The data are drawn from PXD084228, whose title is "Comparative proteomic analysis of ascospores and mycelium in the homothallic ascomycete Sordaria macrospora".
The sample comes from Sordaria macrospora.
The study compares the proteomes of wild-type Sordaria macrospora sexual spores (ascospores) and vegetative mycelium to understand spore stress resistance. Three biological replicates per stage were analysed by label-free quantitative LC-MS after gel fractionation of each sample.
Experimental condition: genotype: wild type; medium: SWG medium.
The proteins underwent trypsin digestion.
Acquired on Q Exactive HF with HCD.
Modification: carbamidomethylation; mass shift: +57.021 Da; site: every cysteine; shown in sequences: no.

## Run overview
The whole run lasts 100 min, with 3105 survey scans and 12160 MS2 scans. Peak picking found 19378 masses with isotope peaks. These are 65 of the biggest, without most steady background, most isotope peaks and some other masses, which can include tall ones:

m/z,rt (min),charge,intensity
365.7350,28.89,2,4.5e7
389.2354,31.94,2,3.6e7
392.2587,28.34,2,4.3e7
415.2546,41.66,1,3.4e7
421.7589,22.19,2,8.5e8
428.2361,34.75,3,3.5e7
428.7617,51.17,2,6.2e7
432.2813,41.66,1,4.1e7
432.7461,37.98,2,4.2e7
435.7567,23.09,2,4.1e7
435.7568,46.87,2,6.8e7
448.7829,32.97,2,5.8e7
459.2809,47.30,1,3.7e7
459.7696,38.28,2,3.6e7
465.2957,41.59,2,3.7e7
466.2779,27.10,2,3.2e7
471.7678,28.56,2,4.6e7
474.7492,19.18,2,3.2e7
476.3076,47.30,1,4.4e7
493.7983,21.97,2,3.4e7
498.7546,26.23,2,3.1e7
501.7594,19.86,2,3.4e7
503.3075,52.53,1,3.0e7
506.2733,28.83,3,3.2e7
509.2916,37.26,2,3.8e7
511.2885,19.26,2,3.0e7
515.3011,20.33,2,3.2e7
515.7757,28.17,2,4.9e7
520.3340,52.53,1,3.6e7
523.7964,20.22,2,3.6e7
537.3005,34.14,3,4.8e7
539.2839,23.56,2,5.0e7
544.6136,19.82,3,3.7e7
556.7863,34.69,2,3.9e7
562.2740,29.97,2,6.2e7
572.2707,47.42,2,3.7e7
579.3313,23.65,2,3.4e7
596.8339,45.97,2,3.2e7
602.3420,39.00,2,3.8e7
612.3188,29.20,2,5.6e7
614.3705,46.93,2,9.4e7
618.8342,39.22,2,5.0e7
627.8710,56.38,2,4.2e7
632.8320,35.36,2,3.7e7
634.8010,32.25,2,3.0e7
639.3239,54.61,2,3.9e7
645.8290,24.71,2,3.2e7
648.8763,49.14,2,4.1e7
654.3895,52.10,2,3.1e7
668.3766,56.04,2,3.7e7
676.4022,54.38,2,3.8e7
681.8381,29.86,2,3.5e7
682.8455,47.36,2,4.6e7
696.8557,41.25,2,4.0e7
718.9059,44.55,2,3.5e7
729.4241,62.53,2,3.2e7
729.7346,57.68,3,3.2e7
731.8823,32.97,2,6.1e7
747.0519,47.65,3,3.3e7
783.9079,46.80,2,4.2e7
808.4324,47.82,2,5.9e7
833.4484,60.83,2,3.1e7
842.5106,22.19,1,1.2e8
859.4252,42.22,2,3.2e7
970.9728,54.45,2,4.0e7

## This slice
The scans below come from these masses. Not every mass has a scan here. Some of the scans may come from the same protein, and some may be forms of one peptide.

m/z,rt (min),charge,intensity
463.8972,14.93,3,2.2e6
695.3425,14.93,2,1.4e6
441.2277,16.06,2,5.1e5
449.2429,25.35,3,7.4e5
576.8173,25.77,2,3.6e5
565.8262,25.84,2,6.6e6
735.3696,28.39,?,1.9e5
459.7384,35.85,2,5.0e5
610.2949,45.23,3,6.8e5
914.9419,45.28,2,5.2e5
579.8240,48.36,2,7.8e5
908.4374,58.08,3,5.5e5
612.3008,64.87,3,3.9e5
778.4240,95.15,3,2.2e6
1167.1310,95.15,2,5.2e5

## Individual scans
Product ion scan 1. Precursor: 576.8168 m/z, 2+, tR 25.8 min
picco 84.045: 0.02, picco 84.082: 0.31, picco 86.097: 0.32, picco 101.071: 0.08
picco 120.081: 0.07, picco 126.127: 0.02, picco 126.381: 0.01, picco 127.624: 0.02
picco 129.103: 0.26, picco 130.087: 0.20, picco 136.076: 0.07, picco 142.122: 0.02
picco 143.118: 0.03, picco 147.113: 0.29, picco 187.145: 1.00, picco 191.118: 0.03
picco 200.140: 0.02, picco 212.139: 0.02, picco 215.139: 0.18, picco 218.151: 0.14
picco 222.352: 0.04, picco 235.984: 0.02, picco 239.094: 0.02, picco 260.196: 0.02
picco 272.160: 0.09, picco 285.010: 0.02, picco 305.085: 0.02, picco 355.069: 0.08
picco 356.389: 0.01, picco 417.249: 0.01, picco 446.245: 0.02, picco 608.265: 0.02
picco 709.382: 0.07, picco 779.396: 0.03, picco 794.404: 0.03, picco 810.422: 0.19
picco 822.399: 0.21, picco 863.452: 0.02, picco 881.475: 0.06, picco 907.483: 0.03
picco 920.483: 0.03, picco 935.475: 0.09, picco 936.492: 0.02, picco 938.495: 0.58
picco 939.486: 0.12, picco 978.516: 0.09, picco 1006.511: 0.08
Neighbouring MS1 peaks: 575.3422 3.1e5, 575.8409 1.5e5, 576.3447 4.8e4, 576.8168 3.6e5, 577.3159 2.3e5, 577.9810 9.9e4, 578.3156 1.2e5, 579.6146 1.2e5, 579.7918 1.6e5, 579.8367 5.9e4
Ranking:
* TLGATAGVELAK plus a sodium ion in place of a proton (+21.982 Da), site not determined (high)
Annotation: {"147.113": "y1 +K", "218.151": "y2 +A", "709.382": "y7", "810.422": "y8 +T", "881.475": "y9 +A", "938.495": "y10 +G", "215.139": "b2 +TL", "272.160": "b3 +G", "822.399": "b9", "935.475": "b10 +L", "1006.511": "b11 +A", "129.103": "y1-H2O", "130.087": "y1-NH3", "200.140": "y2-H2O", "863.452": "y9-H2O", "920.483": "y10-H2O", "187.145": "a2", "794.404": "a9", "907.483": "a10", "84.082": "immonium K-NH3", "86.097": "immonium L/I"}

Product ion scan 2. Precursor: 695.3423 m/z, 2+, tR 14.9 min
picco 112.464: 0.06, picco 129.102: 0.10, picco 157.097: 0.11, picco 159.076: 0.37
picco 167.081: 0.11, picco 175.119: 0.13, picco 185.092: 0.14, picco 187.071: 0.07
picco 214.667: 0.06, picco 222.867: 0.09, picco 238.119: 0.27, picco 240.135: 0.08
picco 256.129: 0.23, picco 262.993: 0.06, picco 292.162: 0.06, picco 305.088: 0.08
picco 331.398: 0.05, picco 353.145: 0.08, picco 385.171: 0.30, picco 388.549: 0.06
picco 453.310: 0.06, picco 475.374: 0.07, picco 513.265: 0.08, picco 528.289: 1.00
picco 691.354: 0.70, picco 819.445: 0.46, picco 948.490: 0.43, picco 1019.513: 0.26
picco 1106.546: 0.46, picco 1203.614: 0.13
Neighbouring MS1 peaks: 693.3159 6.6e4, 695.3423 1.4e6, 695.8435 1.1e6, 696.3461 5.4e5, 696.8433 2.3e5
Ranking:
* DAPSAEKYPNAAR (very high)
Annotation: {"175.119": "y1 +R", "528.289": "y5", "691.354": "y6 +Y", "819.445": "y7 +K", "948.490": "y8 +E", "1019.513": "y9 +A", "1106.546": "y10 +S", "1203.614": "y11 +P", "187.071": "b2 +DA", "353.145": "b4-H2O", "159.076": "a2", "256.129": "a3", "157.097": "PS-CO internal", "167.081": "PS-H2O internal", "185.092": "PS internal", "385.171": "PSAE internal", "513.265": "PSAEK internal"}

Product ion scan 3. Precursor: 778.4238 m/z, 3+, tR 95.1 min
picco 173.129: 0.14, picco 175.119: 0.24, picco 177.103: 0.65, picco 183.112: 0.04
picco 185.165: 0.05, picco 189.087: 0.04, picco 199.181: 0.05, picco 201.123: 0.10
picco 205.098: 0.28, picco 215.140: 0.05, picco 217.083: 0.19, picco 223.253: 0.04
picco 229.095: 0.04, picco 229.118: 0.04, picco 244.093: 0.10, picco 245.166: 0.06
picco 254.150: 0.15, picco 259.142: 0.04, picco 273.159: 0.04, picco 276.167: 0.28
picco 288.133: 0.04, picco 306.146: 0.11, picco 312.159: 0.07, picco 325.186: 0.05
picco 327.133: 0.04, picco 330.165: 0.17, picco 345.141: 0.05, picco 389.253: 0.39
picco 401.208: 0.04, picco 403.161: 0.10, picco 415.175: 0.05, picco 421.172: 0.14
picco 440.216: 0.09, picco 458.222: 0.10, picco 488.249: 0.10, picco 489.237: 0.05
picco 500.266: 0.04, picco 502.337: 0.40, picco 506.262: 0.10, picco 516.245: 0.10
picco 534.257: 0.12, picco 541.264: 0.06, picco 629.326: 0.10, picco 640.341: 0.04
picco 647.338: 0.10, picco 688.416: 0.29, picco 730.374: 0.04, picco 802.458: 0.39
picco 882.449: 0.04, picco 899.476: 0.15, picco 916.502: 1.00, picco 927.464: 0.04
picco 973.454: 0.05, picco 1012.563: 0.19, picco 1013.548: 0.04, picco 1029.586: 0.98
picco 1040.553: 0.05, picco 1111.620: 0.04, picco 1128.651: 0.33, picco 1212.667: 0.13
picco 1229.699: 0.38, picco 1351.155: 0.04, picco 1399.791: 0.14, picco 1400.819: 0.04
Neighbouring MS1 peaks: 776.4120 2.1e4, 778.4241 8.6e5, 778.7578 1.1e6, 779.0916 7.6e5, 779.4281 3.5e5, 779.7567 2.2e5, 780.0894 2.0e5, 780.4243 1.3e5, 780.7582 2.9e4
Ranking:
* GFTDLLTDAGLTVLNNWLLTR (very high)
Annotation: {"175.119": "y1 +R", "276.167": "y2 +T", "389.253": "y3 +L", "502.337": "y4 +L", "688.416": "y5 +W", "802.458": "y6 +N", "916.502": "y7 +N", "1029.586": "y8 +L", "1128.651": "y9 +V", "1229.699": "y10 +T", "205.098": "b2 +GF", "306.146": "b3 +T", "421.172": "b4 +D", "534.257": "b5 +L", "647.338": "b6 +L", "259.142": "y2-NH3", "899.476": "y7-NH3", "1012.563": "y8-NH3", "1111.620": "y9-NH3", "1212.667": "y10-NH3", "288.133": "b3-H2O", "403.161": "b4-H2O", "516.245": "b5-H2O", "629.326": "b6-H2O", "730.374": "b7-H2O", "177.103": "a2", "506.262": "a5", "173.129": "TV-CO internal", "183.112": "TV-H2O internal", "189.087": "TD-CO internal", "201.123": "TV internal", "215.140": "LT internal", "217.083": "TD internal", "229.095": "NN internal", "229.118": "DL internal", "244.093": "DAG internal", "330.165": "TDL internal", "345.141": "TDAG internal", "415.175": "NNW internal"}

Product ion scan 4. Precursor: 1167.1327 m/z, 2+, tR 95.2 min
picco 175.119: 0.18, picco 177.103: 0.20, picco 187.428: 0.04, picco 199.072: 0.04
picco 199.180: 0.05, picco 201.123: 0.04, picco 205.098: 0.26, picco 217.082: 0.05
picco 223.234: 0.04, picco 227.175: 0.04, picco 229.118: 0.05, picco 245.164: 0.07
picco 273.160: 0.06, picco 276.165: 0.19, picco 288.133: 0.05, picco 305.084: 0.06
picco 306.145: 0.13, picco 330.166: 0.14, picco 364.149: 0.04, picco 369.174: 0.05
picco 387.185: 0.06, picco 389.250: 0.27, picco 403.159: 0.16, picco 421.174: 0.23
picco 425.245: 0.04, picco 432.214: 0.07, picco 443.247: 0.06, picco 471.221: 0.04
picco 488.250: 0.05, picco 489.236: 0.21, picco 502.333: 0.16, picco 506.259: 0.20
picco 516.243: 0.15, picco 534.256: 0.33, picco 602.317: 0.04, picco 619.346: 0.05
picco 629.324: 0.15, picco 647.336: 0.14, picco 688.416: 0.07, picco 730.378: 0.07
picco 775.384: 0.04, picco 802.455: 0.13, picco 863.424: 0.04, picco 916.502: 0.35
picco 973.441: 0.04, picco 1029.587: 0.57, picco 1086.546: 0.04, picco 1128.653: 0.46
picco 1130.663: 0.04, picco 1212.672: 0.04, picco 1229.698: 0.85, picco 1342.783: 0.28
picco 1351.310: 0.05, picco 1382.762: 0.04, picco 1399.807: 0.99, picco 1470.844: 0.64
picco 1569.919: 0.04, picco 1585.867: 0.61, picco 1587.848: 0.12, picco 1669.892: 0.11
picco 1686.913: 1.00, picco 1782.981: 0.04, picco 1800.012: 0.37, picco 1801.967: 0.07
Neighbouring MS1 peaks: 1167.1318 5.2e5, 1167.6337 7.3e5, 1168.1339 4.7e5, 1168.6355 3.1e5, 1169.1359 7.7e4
The same neutral mass as scan 3, in a different charge state and at about the same time. Shared peaks include that scan's y3, y4, y5, y6, y7, y8, y9 and y10.
Ranking:
* GFTDLLTDAGLTVLNNWLLTR (very high)
Annotation: {"175.119": "y1 +R", "276.165": "y2 +T", "389.250": "y3 +L", "502.333": "y4 +L", "688.416": "y5 +W", "802.455": "y6 +N", "916.502": "y7 +N", "1029.587": "y8 +L", "1128.653": "y9 +V", "1229.698": "y10 +T", "1342.783": "y11 +L", "1399.807": "y12 +G", "1470.844": "y13 +A", "1585.867": "y14 +D", "1686.913": "y15 +T", "1800.012": "y16 +L", "205.098": "b2 +GF", "306.145": "b3 +T", "421.174": "b4 +D", "534.256": "b5 +L", "647.336": "b6 +L", "863.424": "b8 +TD", "1212.672": "y10-NH3", "1382.762": "y12-NH3", "1669.892": "y15-NH3", "1782.981": "y16-NH3", "288.133": "b3-H2O", "403.159": "b4-H2O", "516.243": "b5-H2O", "629.324": "b6-H2O", "730.378": "b7-H2O", "1086.546": "b11-H2O", "177.103": "a2", "506.259": "a5", "619.346": "a6", "199.072": "TD-H2O internal", "199.180": "LL-CO internal", "201.123": "TV internal", "217.082": "TD internal", "227.175": "LL internal", "229.118": "DL internal", "330.166": "TDL internal", "364.149": "FTD internal", "443.247": "TDLL internal"}

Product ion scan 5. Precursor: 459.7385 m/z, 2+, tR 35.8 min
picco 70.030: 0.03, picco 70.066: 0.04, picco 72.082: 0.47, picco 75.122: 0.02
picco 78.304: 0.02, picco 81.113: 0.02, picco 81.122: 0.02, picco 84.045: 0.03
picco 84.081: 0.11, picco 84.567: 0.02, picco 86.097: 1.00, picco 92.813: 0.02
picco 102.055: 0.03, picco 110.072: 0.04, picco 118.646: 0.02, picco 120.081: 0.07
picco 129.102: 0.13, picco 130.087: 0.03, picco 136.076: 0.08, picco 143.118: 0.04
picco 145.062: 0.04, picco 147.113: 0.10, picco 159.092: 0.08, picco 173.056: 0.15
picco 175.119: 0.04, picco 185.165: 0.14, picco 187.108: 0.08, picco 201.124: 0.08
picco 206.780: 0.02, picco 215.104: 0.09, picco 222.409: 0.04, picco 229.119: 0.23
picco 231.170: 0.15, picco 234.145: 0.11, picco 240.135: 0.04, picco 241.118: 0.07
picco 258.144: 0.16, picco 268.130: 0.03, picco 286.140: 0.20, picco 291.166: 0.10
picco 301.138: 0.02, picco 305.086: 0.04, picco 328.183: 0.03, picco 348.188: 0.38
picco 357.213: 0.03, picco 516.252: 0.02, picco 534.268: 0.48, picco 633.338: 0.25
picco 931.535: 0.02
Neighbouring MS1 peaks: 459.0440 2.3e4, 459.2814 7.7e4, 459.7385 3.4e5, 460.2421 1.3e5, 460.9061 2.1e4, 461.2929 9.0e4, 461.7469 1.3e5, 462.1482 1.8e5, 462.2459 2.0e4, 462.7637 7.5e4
Ranking:
* DGLVWGGSK (very high)
Annotation: {"147.113": "y1 +K", "234.145": "y2 +S", "291.166": "y3 +G", "348.188": "y4 +G", "534.268": "y5 +W", "633.338": "y6 +V", "173.056": "b2 +DG", "286.140": "b3 +L", "129.102": "y1-H2O", "130.087": "y1-NH3", "516.252": "y5-H2O", "268.130": "b3-H2O", "145.062": "a2", "258.144": "a3", "72.082": "immonium V", "84.081": "immonium K-NH3", "86.097": "immonium L/I", "159.092": "immonium W"}

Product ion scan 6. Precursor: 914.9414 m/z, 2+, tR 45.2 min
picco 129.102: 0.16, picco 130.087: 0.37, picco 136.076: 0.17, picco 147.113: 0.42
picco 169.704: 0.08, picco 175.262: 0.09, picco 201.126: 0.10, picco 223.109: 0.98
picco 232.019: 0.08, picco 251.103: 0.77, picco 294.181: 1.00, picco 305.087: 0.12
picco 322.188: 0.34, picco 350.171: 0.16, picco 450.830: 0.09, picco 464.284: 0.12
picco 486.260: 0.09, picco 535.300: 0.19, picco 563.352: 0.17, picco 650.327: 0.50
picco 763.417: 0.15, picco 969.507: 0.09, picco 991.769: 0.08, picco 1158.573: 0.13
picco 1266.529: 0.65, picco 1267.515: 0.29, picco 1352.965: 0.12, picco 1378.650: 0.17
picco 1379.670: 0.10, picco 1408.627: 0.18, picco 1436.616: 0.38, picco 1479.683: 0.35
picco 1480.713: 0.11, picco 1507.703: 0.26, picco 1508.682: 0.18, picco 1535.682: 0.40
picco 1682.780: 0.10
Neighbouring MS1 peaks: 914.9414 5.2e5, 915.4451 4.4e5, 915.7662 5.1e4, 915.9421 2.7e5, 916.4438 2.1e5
Ranking:
* SYVTGYTASQADVAVFK and a sodium ion in place of a proton (+21.982 Da), position not fixed by the fragments (high)
Annotation: {"147.113": "y1 +K", "294.181": "y2 +F", "464.284": "y4 +AV", "563.352": "y5 +V", "1158.573": "y11", "1378.650": "y13 +GY", "1479.683": "y14 +T", "251.103": "b2 +SY", "350.171": "b3 +V", "1266.529": "b12", "1436.616": "b14 +VA", "1535.682": "b15 +V", "1682.780": "b16 +F", "129.102": "y1-H2O", "130.087": "y1-NH3", "223.109": "a2", "1408.627": "a14", "1507.703": "a15", "136.076": "immonium Y"}

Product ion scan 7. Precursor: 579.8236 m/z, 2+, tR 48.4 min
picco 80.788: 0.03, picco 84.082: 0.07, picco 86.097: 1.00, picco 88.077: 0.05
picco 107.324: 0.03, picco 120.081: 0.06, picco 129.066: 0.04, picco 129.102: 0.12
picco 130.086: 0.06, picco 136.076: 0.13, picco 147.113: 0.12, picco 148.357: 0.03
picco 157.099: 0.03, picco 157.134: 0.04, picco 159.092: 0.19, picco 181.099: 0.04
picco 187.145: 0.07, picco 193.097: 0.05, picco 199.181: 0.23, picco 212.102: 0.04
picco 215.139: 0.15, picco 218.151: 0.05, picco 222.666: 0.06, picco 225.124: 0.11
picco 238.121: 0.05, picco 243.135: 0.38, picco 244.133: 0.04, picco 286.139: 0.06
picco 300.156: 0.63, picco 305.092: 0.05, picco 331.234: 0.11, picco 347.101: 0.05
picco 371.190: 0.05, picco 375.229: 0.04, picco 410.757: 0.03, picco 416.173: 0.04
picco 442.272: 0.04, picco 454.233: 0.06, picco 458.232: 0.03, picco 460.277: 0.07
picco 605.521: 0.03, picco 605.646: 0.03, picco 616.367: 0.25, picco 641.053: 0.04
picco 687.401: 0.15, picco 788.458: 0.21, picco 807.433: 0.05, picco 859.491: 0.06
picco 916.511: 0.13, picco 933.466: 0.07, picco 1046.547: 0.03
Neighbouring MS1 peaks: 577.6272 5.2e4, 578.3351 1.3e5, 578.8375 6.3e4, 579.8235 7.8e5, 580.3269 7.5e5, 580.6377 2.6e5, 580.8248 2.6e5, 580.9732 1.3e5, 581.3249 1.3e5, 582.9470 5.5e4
Ranking:
* [+27.9949]-TLGATAGVELAK (high)
Annotation: {"147.113": "y1 +K", "218.151": "y2 +A", "331.234": "y3 +L", "460.277": "y4 +E", "616.367": "y6 +GV", "687.401": "y7 +A", "788.458": "y8 +T", "859.491": "y9 +A", "916.511": "y10 +G", "243.135": "b2 +[+27.9949]-TL", "300.156": "b3 +G", "371.190": "b4 +A", "129.102": "y1-H2O", "130.086": "y1-NH3", "442.272": "y4-H2O", "225.124": "b2-H2O", "454.233": "b5-H2O", "215.139": "a2", "129.066": "GA internal", "157.099": "GV internal", "286.139": "GVE internal", "84.082": "immonium K-NH3", "86.097": "immonium L/I"}

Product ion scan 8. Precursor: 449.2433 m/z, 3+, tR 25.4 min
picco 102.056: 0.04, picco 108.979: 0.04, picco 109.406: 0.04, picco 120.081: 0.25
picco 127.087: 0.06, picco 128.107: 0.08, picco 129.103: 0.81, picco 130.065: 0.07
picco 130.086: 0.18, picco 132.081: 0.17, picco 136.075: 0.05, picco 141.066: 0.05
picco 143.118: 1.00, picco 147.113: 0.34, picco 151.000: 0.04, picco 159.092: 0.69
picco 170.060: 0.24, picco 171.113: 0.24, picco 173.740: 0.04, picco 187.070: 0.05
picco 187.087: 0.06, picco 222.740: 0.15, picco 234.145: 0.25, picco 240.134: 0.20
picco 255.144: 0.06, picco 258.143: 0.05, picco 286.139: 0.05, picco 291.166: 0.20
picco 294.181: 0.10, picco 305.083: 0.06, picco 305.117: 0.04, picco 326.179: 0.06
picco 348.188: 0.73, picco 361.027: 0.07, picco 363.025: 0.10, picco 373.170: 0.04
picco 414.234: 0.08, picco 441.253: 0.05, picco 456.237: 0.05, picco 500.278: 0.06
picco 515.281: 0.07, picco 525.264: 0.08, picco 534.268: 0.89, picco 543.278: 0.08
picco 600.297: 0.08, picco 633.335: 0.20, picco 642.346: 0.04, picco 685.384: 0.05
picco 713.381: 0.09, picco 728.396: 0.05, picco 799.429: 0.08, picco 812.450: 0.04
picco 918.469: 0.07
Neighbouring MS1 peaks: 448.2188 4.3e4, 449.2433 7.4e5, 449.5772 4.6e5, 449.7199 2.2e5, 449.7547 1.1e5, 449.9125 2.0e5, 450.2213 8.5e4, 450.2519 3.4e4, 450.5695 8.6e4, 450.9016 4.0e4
Compared with scan 5, this peptide measures about 427.25 Da heavier. The peaks in common include scan 5's y1, y2, y3, y4, y5 and y6. Moved by the same mass: that scan's b2 to 600.297 (b6 here), b3 to 713.381 (b7 here).
Ranking:
* GIEKDGLVWGGSK (very high)
Annotation: {"147.113": "y1 +K", "234.145": "y2 +S", "291.166": "y3 +G", "348.188": "y4 +G", "534.268": "y5 +W", "633.335": "y6 +V", "918.469": "y9 +DGL", "171.113": "b2 +GI", "543.278": "b5 +EKD", "600.297": "b6 +G", "713.381": "b7 +L", "812.450": "b8 +V", "129.103": "y1-H2O", "130.086": "y1-NH3", "525.264": "b5-H2O", "143.118": "a2", "515.281": "a5", "685.384": "a7", "240.134": "EK-H2O internal", "258.143": "EK internal", "286.139": "DGL internal", "373.170": "EKD internal", "414.234": "KDGL internal", "102.056": "immonium E", "159.092": "immonium W"}

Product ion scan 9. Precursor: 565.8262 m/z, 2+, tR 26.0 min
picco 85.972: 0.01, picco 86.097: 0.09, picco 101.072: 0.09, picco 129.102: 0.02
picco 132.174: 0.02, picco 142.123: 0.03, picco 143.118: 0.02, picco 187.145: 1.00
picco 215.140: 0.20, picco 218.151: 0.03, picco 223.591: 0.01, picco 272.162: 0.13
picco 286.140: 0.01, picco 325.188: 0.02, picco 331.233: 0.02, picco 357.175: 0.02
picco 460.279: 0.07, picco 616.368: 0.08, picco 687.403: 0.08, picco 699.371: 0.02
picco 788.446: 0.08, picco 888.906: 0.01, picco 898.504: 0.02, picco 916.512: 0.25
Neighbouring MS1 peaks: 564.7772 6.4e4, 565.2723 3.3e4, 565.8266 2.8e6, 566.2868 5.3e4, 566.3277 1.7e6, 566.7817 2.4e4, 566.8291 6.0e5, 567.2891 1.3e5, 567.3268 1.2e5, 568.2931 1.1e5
Compared with scan 1, the neutral mass is about 21.98 Da lighter. Shared peaks include that scan's b2, b3 and y2. Moved by the same mass: scan 1's y7 to 687.403, y8 to 788.446, y10 to 916.512.
Ranking:
* TLGATAGVELAK (very high)
Annotation: {"218.151": "y2 +AK", "331.233": "y3 +L", "460.279": "y4 +E", "616.368": "y6 +GV", "687.403": "y7 +A", "788.446": "y8 +T", "916.512": "y10 +GA", "215.140": "b2 +TL", "272.162": "b3 +G", "129.102": "y1-H2O", "898.504": "y10-H2O", "325.188": "b4-H2O", "187.145": "a2", "286.140": "GVE internal", "357.175": "AGVE internal", "86.097": "immonium L/I"}

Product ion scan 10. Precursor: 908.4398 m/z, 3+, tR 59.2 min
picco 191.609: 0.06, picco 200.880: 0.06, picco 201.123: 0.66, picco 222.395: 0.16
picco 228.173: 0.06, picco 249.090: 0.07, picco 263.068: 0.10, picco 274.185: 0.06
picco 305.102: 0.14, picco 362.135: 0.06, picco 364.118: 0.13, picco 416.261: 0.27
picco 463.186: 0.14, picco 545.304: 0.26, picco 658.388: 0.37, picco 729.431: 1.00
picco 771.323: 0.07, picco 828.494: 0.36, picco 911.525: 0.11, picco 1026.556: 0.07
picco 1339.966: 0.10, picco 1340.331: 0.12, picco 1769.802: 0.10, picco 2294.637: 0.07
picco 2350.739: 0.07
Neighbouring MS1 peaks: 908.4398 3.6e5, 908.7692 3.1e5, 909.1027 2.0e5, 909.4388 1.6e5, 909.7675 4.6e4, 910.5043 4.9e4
Ranking:
* SIVTM[+15.9949]DVKPWDDETDM[+15.9949]VALEAAVR (high)
Annotation: {"274.185": "y2 +VR", "416.261": "y4 +AA", "545.304": "y5 +E", "658.388": "y6 +L", "729.431": "y7 +A", "828.494": "y8 +V", "201.123": "b2 +SI", "911.525": "y9-CH4SO", "1026.556": "y10-CH4SO", "228.173": "VK internal", "249.090": "TM[+15.9949] internal", "263.068": "M[+15.9949]D internal", "362.135": "M[+15.9949]DV internal", "364.118": "TM[+15.9949]D internal", "463.186": "VTM[+15.9949]D internal"}

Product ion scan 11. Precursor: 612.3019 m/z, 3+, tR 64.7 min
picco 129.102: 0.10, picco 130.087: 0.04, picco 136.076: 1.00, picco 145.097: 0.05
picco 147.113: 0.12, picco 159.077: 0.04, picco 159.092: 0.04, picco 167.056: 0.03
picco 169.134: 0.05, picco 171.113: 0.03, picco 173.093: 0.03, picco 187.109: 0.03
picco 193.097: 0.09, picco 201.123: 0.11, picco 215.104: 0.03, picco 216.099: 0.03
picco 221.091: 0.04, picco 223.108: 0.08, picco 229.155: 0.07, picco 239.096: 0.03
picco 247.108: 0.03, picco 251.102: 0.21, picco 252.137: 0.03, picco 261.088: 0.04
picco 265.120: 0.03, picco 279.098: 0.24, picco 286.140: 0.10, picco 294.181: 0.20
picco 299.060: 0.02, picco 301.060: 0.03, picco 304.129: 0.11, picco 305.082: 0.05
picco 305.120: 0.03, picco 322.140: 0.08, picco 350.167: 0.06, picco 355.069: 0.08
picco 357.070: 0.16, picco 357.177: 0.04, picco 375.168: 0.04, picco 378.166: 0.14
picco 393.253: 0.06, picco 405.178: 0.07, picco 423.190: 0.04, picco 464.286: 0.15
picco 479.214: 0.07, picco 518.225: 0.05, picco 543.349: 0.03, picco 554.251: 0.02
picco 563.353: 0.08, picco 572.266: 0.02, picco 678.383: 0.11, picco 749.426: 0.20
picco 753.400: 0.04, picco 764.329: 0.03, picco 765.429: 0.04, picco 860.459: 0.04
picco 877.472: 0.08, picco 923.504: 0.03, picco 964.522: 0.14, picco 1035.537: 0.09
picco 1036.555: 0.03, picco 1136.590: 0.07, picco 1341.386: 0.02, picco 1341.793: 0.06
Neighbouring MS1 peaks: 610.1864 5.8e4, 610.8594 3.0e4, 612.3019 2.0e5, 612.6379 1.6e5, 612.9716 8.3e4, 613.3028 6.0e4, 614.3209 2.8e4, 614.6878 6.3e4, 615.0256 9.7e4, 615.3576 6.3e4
Against scan 6, the neutral mass is about 6.02 Da heavier. Recurring here: scan 6's y1, y2, y4 and y5.
Ranking:
* [+27.9949]-SYVTGYTASQADVAVFK (moderate)
* S[+27.9949]YVTGYTASQADVAVFK (very low)
Annotation (best match): {"147.113": "y1 +K", "294.181": "y2 +F", "393.253": "y3 +V", "464.286": "y4 +A", "563.353": "y5 +V", "678.383": "y6 +D", "749.426": "y7 +A", "877.472": "y8 +Q", "964.522": "y9 +S", "1035.537": "y10 +A", "1136.590": "y11 +T", "279.098": "b2 +[+27.9949]-SY", "378.166": "b3 +V", "479.214": "b4 +T", "129.102": "y1-H2O", "130.087": "y1-NH3", "860.459": "y8-NH3", "261.088": "b2-H2O", "518.225": "b5-H2O", "251.102": "a2", "350.167": "a3", "145.097": "TA-CO internal", "159.077": "TG internal", "171.113": "VA internal", "173.093": "TA internal", "187.109": "DV-CO internal", "193.097": "GY-CO internal", "201.123": "VT internal", "215.104": "DV internal", "216.099": "SQ internal", "221.091": "GY internal", "247.108": "YT-H2O internal", "265.120": "YT internal", "286.140": "ADV internal", "304.129": "TGY-H2O internal", "322.140": "TGY internal", "357.177": "ADVA internal", "423.190": "TGYT internal", "136.076": "immonium Y"}

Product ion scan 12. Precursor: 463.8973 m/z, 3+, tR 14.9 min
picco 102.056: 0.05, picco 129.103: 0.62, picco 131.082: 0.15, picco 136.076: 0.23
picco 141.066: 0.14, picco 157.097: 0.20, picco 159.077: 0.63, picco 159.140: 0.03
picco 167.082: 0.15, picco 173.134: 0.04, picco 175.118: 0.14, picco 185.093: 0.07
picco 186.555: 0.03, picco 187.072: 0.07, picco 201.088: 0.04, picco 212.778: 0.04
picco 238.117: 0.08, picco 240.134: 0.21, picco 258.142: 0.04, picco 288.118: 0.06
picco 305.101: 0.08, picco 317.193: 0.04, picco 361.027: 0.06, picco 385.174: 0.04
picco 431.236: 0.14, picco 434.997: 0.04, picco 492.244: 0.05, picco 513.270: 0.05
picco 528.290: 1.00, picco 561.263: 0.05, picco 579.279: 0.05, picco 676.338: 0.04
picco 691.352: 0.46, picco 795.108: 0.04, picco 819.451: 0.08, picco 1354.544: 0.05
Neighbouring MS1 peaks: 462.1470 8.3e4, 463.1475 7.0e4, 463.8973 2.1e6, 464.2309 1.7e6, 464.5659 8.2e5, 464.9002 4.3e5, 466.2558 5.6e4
The same neutral mass as scan 2, in a different charge state and at about the same time. The peaks in common include that scan's b2, y1, y5, y6 and y7.
Ranking:
* DAPSAEKYPNAAR (very high)
Annotation: {"175.118": "y1 +R", "317.193": "y3 +AA", "431.236": "y4 +N", "528.290": "y5 +P", "691.352": "y6 +Y", "819.451": "y7 +K", "187.072": "b2 +DA", "159.077": "a2", "157.097": "PS-CO internal", "167.082": "PS-H2O internal", "185.093": "PS internal", "201.088": "AE internal", "288.118": "SAE internal", "385.174": "PSAE internal", "492.244": "AEKY internal", "513.270": "PSAEK internal", "102.056": "immonium E", "136.076": "immonium Y"}

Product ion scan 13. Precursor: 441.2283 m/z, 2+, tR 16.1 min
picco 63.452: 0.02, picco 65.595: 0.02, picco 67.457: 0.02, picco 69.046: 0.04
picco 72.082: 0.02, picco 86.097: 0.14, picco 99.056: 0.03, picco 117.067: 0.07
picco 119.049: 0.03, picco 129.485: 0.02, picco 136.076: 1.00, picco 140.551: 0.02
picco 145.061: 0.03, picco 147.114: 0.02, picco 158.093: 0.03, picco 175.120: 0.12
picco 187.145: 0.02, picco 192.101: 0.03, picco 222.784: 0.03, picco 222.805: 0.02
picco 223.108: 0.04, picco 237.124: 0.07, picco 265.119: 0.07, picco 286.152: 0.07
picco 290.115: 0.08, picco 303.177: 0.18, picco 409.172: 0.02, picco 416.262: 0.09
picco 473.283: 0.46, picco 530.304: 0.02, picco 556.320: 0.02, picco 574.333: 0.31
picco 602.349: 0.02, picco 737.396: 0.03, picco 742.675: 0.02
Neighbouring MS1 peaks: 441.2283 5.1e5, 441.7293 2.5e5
Ranking:
* GSYTGIGAR (very high)
Annotation: {"175.120": "y1 +R", "303.177": "y3 +GA", "416.262": "y4 +I", "473.283": "y5 +G", "574.333": "y6 +T", "737.396": "y7 +Y", "145.061": "b2 +GS", "409.172": "b4 +YT", "158.093": "y1-NH3", "286.152": "y3-NH3", "556.320": "y6-H2O", "290.115": "b3-H2O", "117.067": "a2", "237.124": "YT-CO internal", "265.119": "YT internal", "86.097": "immonium L/I", "136.076": "immonium Y"}

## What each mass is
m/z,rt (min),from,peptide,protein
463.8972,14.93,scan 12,DAPSAEKYPNAAR,Elongation factor 1-beta (A0A8S8ZQ80)
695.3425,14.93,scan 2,DAPSAEKYPNAAR,Elongation factor 1-beta (A0A8S8ZQ80)
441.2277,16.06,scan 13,GSYTGIGAR,Mitochondrial phosphate carrier protein (A0A8S8ZS97)
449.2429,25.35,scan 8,GIEKDGLVWGGSK,Elongation factor 1-beta (A0A8S8ZQ80)
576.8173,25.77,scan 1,"TLGATAGVELAK, carrying a sodium ion in place of a proton (+21.982 Da) at an undetermined site",Mitochondrial phosphate carrier protein (A0A8S8ZS97)
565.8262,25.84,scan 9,TLGATAGVELAK,Mitochondrial phosphate carrier protein (A0A8S8ZS97)
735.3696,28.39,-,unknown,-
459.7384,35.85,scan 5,DGLVWGGSK,Elongation factor 1-beta (A0A8S8ZQ80)
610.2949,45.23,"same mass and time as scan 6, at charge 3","SYVTGYTASQADVAVFK, carrying a sodium ion in place of a proton (+21.982 Da) at an undetermined site",Elongation factor 1-beta (A0A8S8ZQ80)
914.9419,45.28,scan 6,"SYVTGYTASQADVAVFK plus a sodium ion in place of a proton (+21.982 Da), site not determined",Elongation factor 1-beta (A0A8S8ZQ80)
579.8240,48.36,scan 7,[+27.9949]-TLGATAGVELAK,Mitochondrial phosphate carrier protein (A0A8S8ZS97)
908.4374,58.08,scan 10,SIVTM[+15.9949]DVKPWDDETDM[+15.9949]VALEAAVR,Elongation factor 1-beta (A0A8S8ZQ80)
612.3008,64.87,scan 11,[+27.9949]-SYVTGYTASQADVAVFK (site uncertain),Elongation factor 1-beta (A0A8S8ZQ80)
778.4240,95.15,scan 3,GFTDLLTDAGLTVLNNWLLTR,Elongation factor 1-beta (A0A8S8ZQ80)
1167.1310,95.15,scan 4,GFTDLLTDAGLTVLNNWLLTR,Elongation factor 1-beta (A0A8S8ZQ80)

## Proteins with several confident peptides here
- Scans 1, 7, 9 and 13: 2 peptides of Mitochondrial phosphate carrier protein (SMACR_04143, A0A8S8ZS97). These scans cover residues 279-287 and 308-319 of its 319 residues.
- Scans 2, 3, 4, 5, 6, 8, 10, 11 and 12: 6 peptides of Elongation factor 1-beta (SMACR_07431, A0A8S8ZQ80). These scans cover residues 2-39, 43-55 and 145-181 of its 230 residues.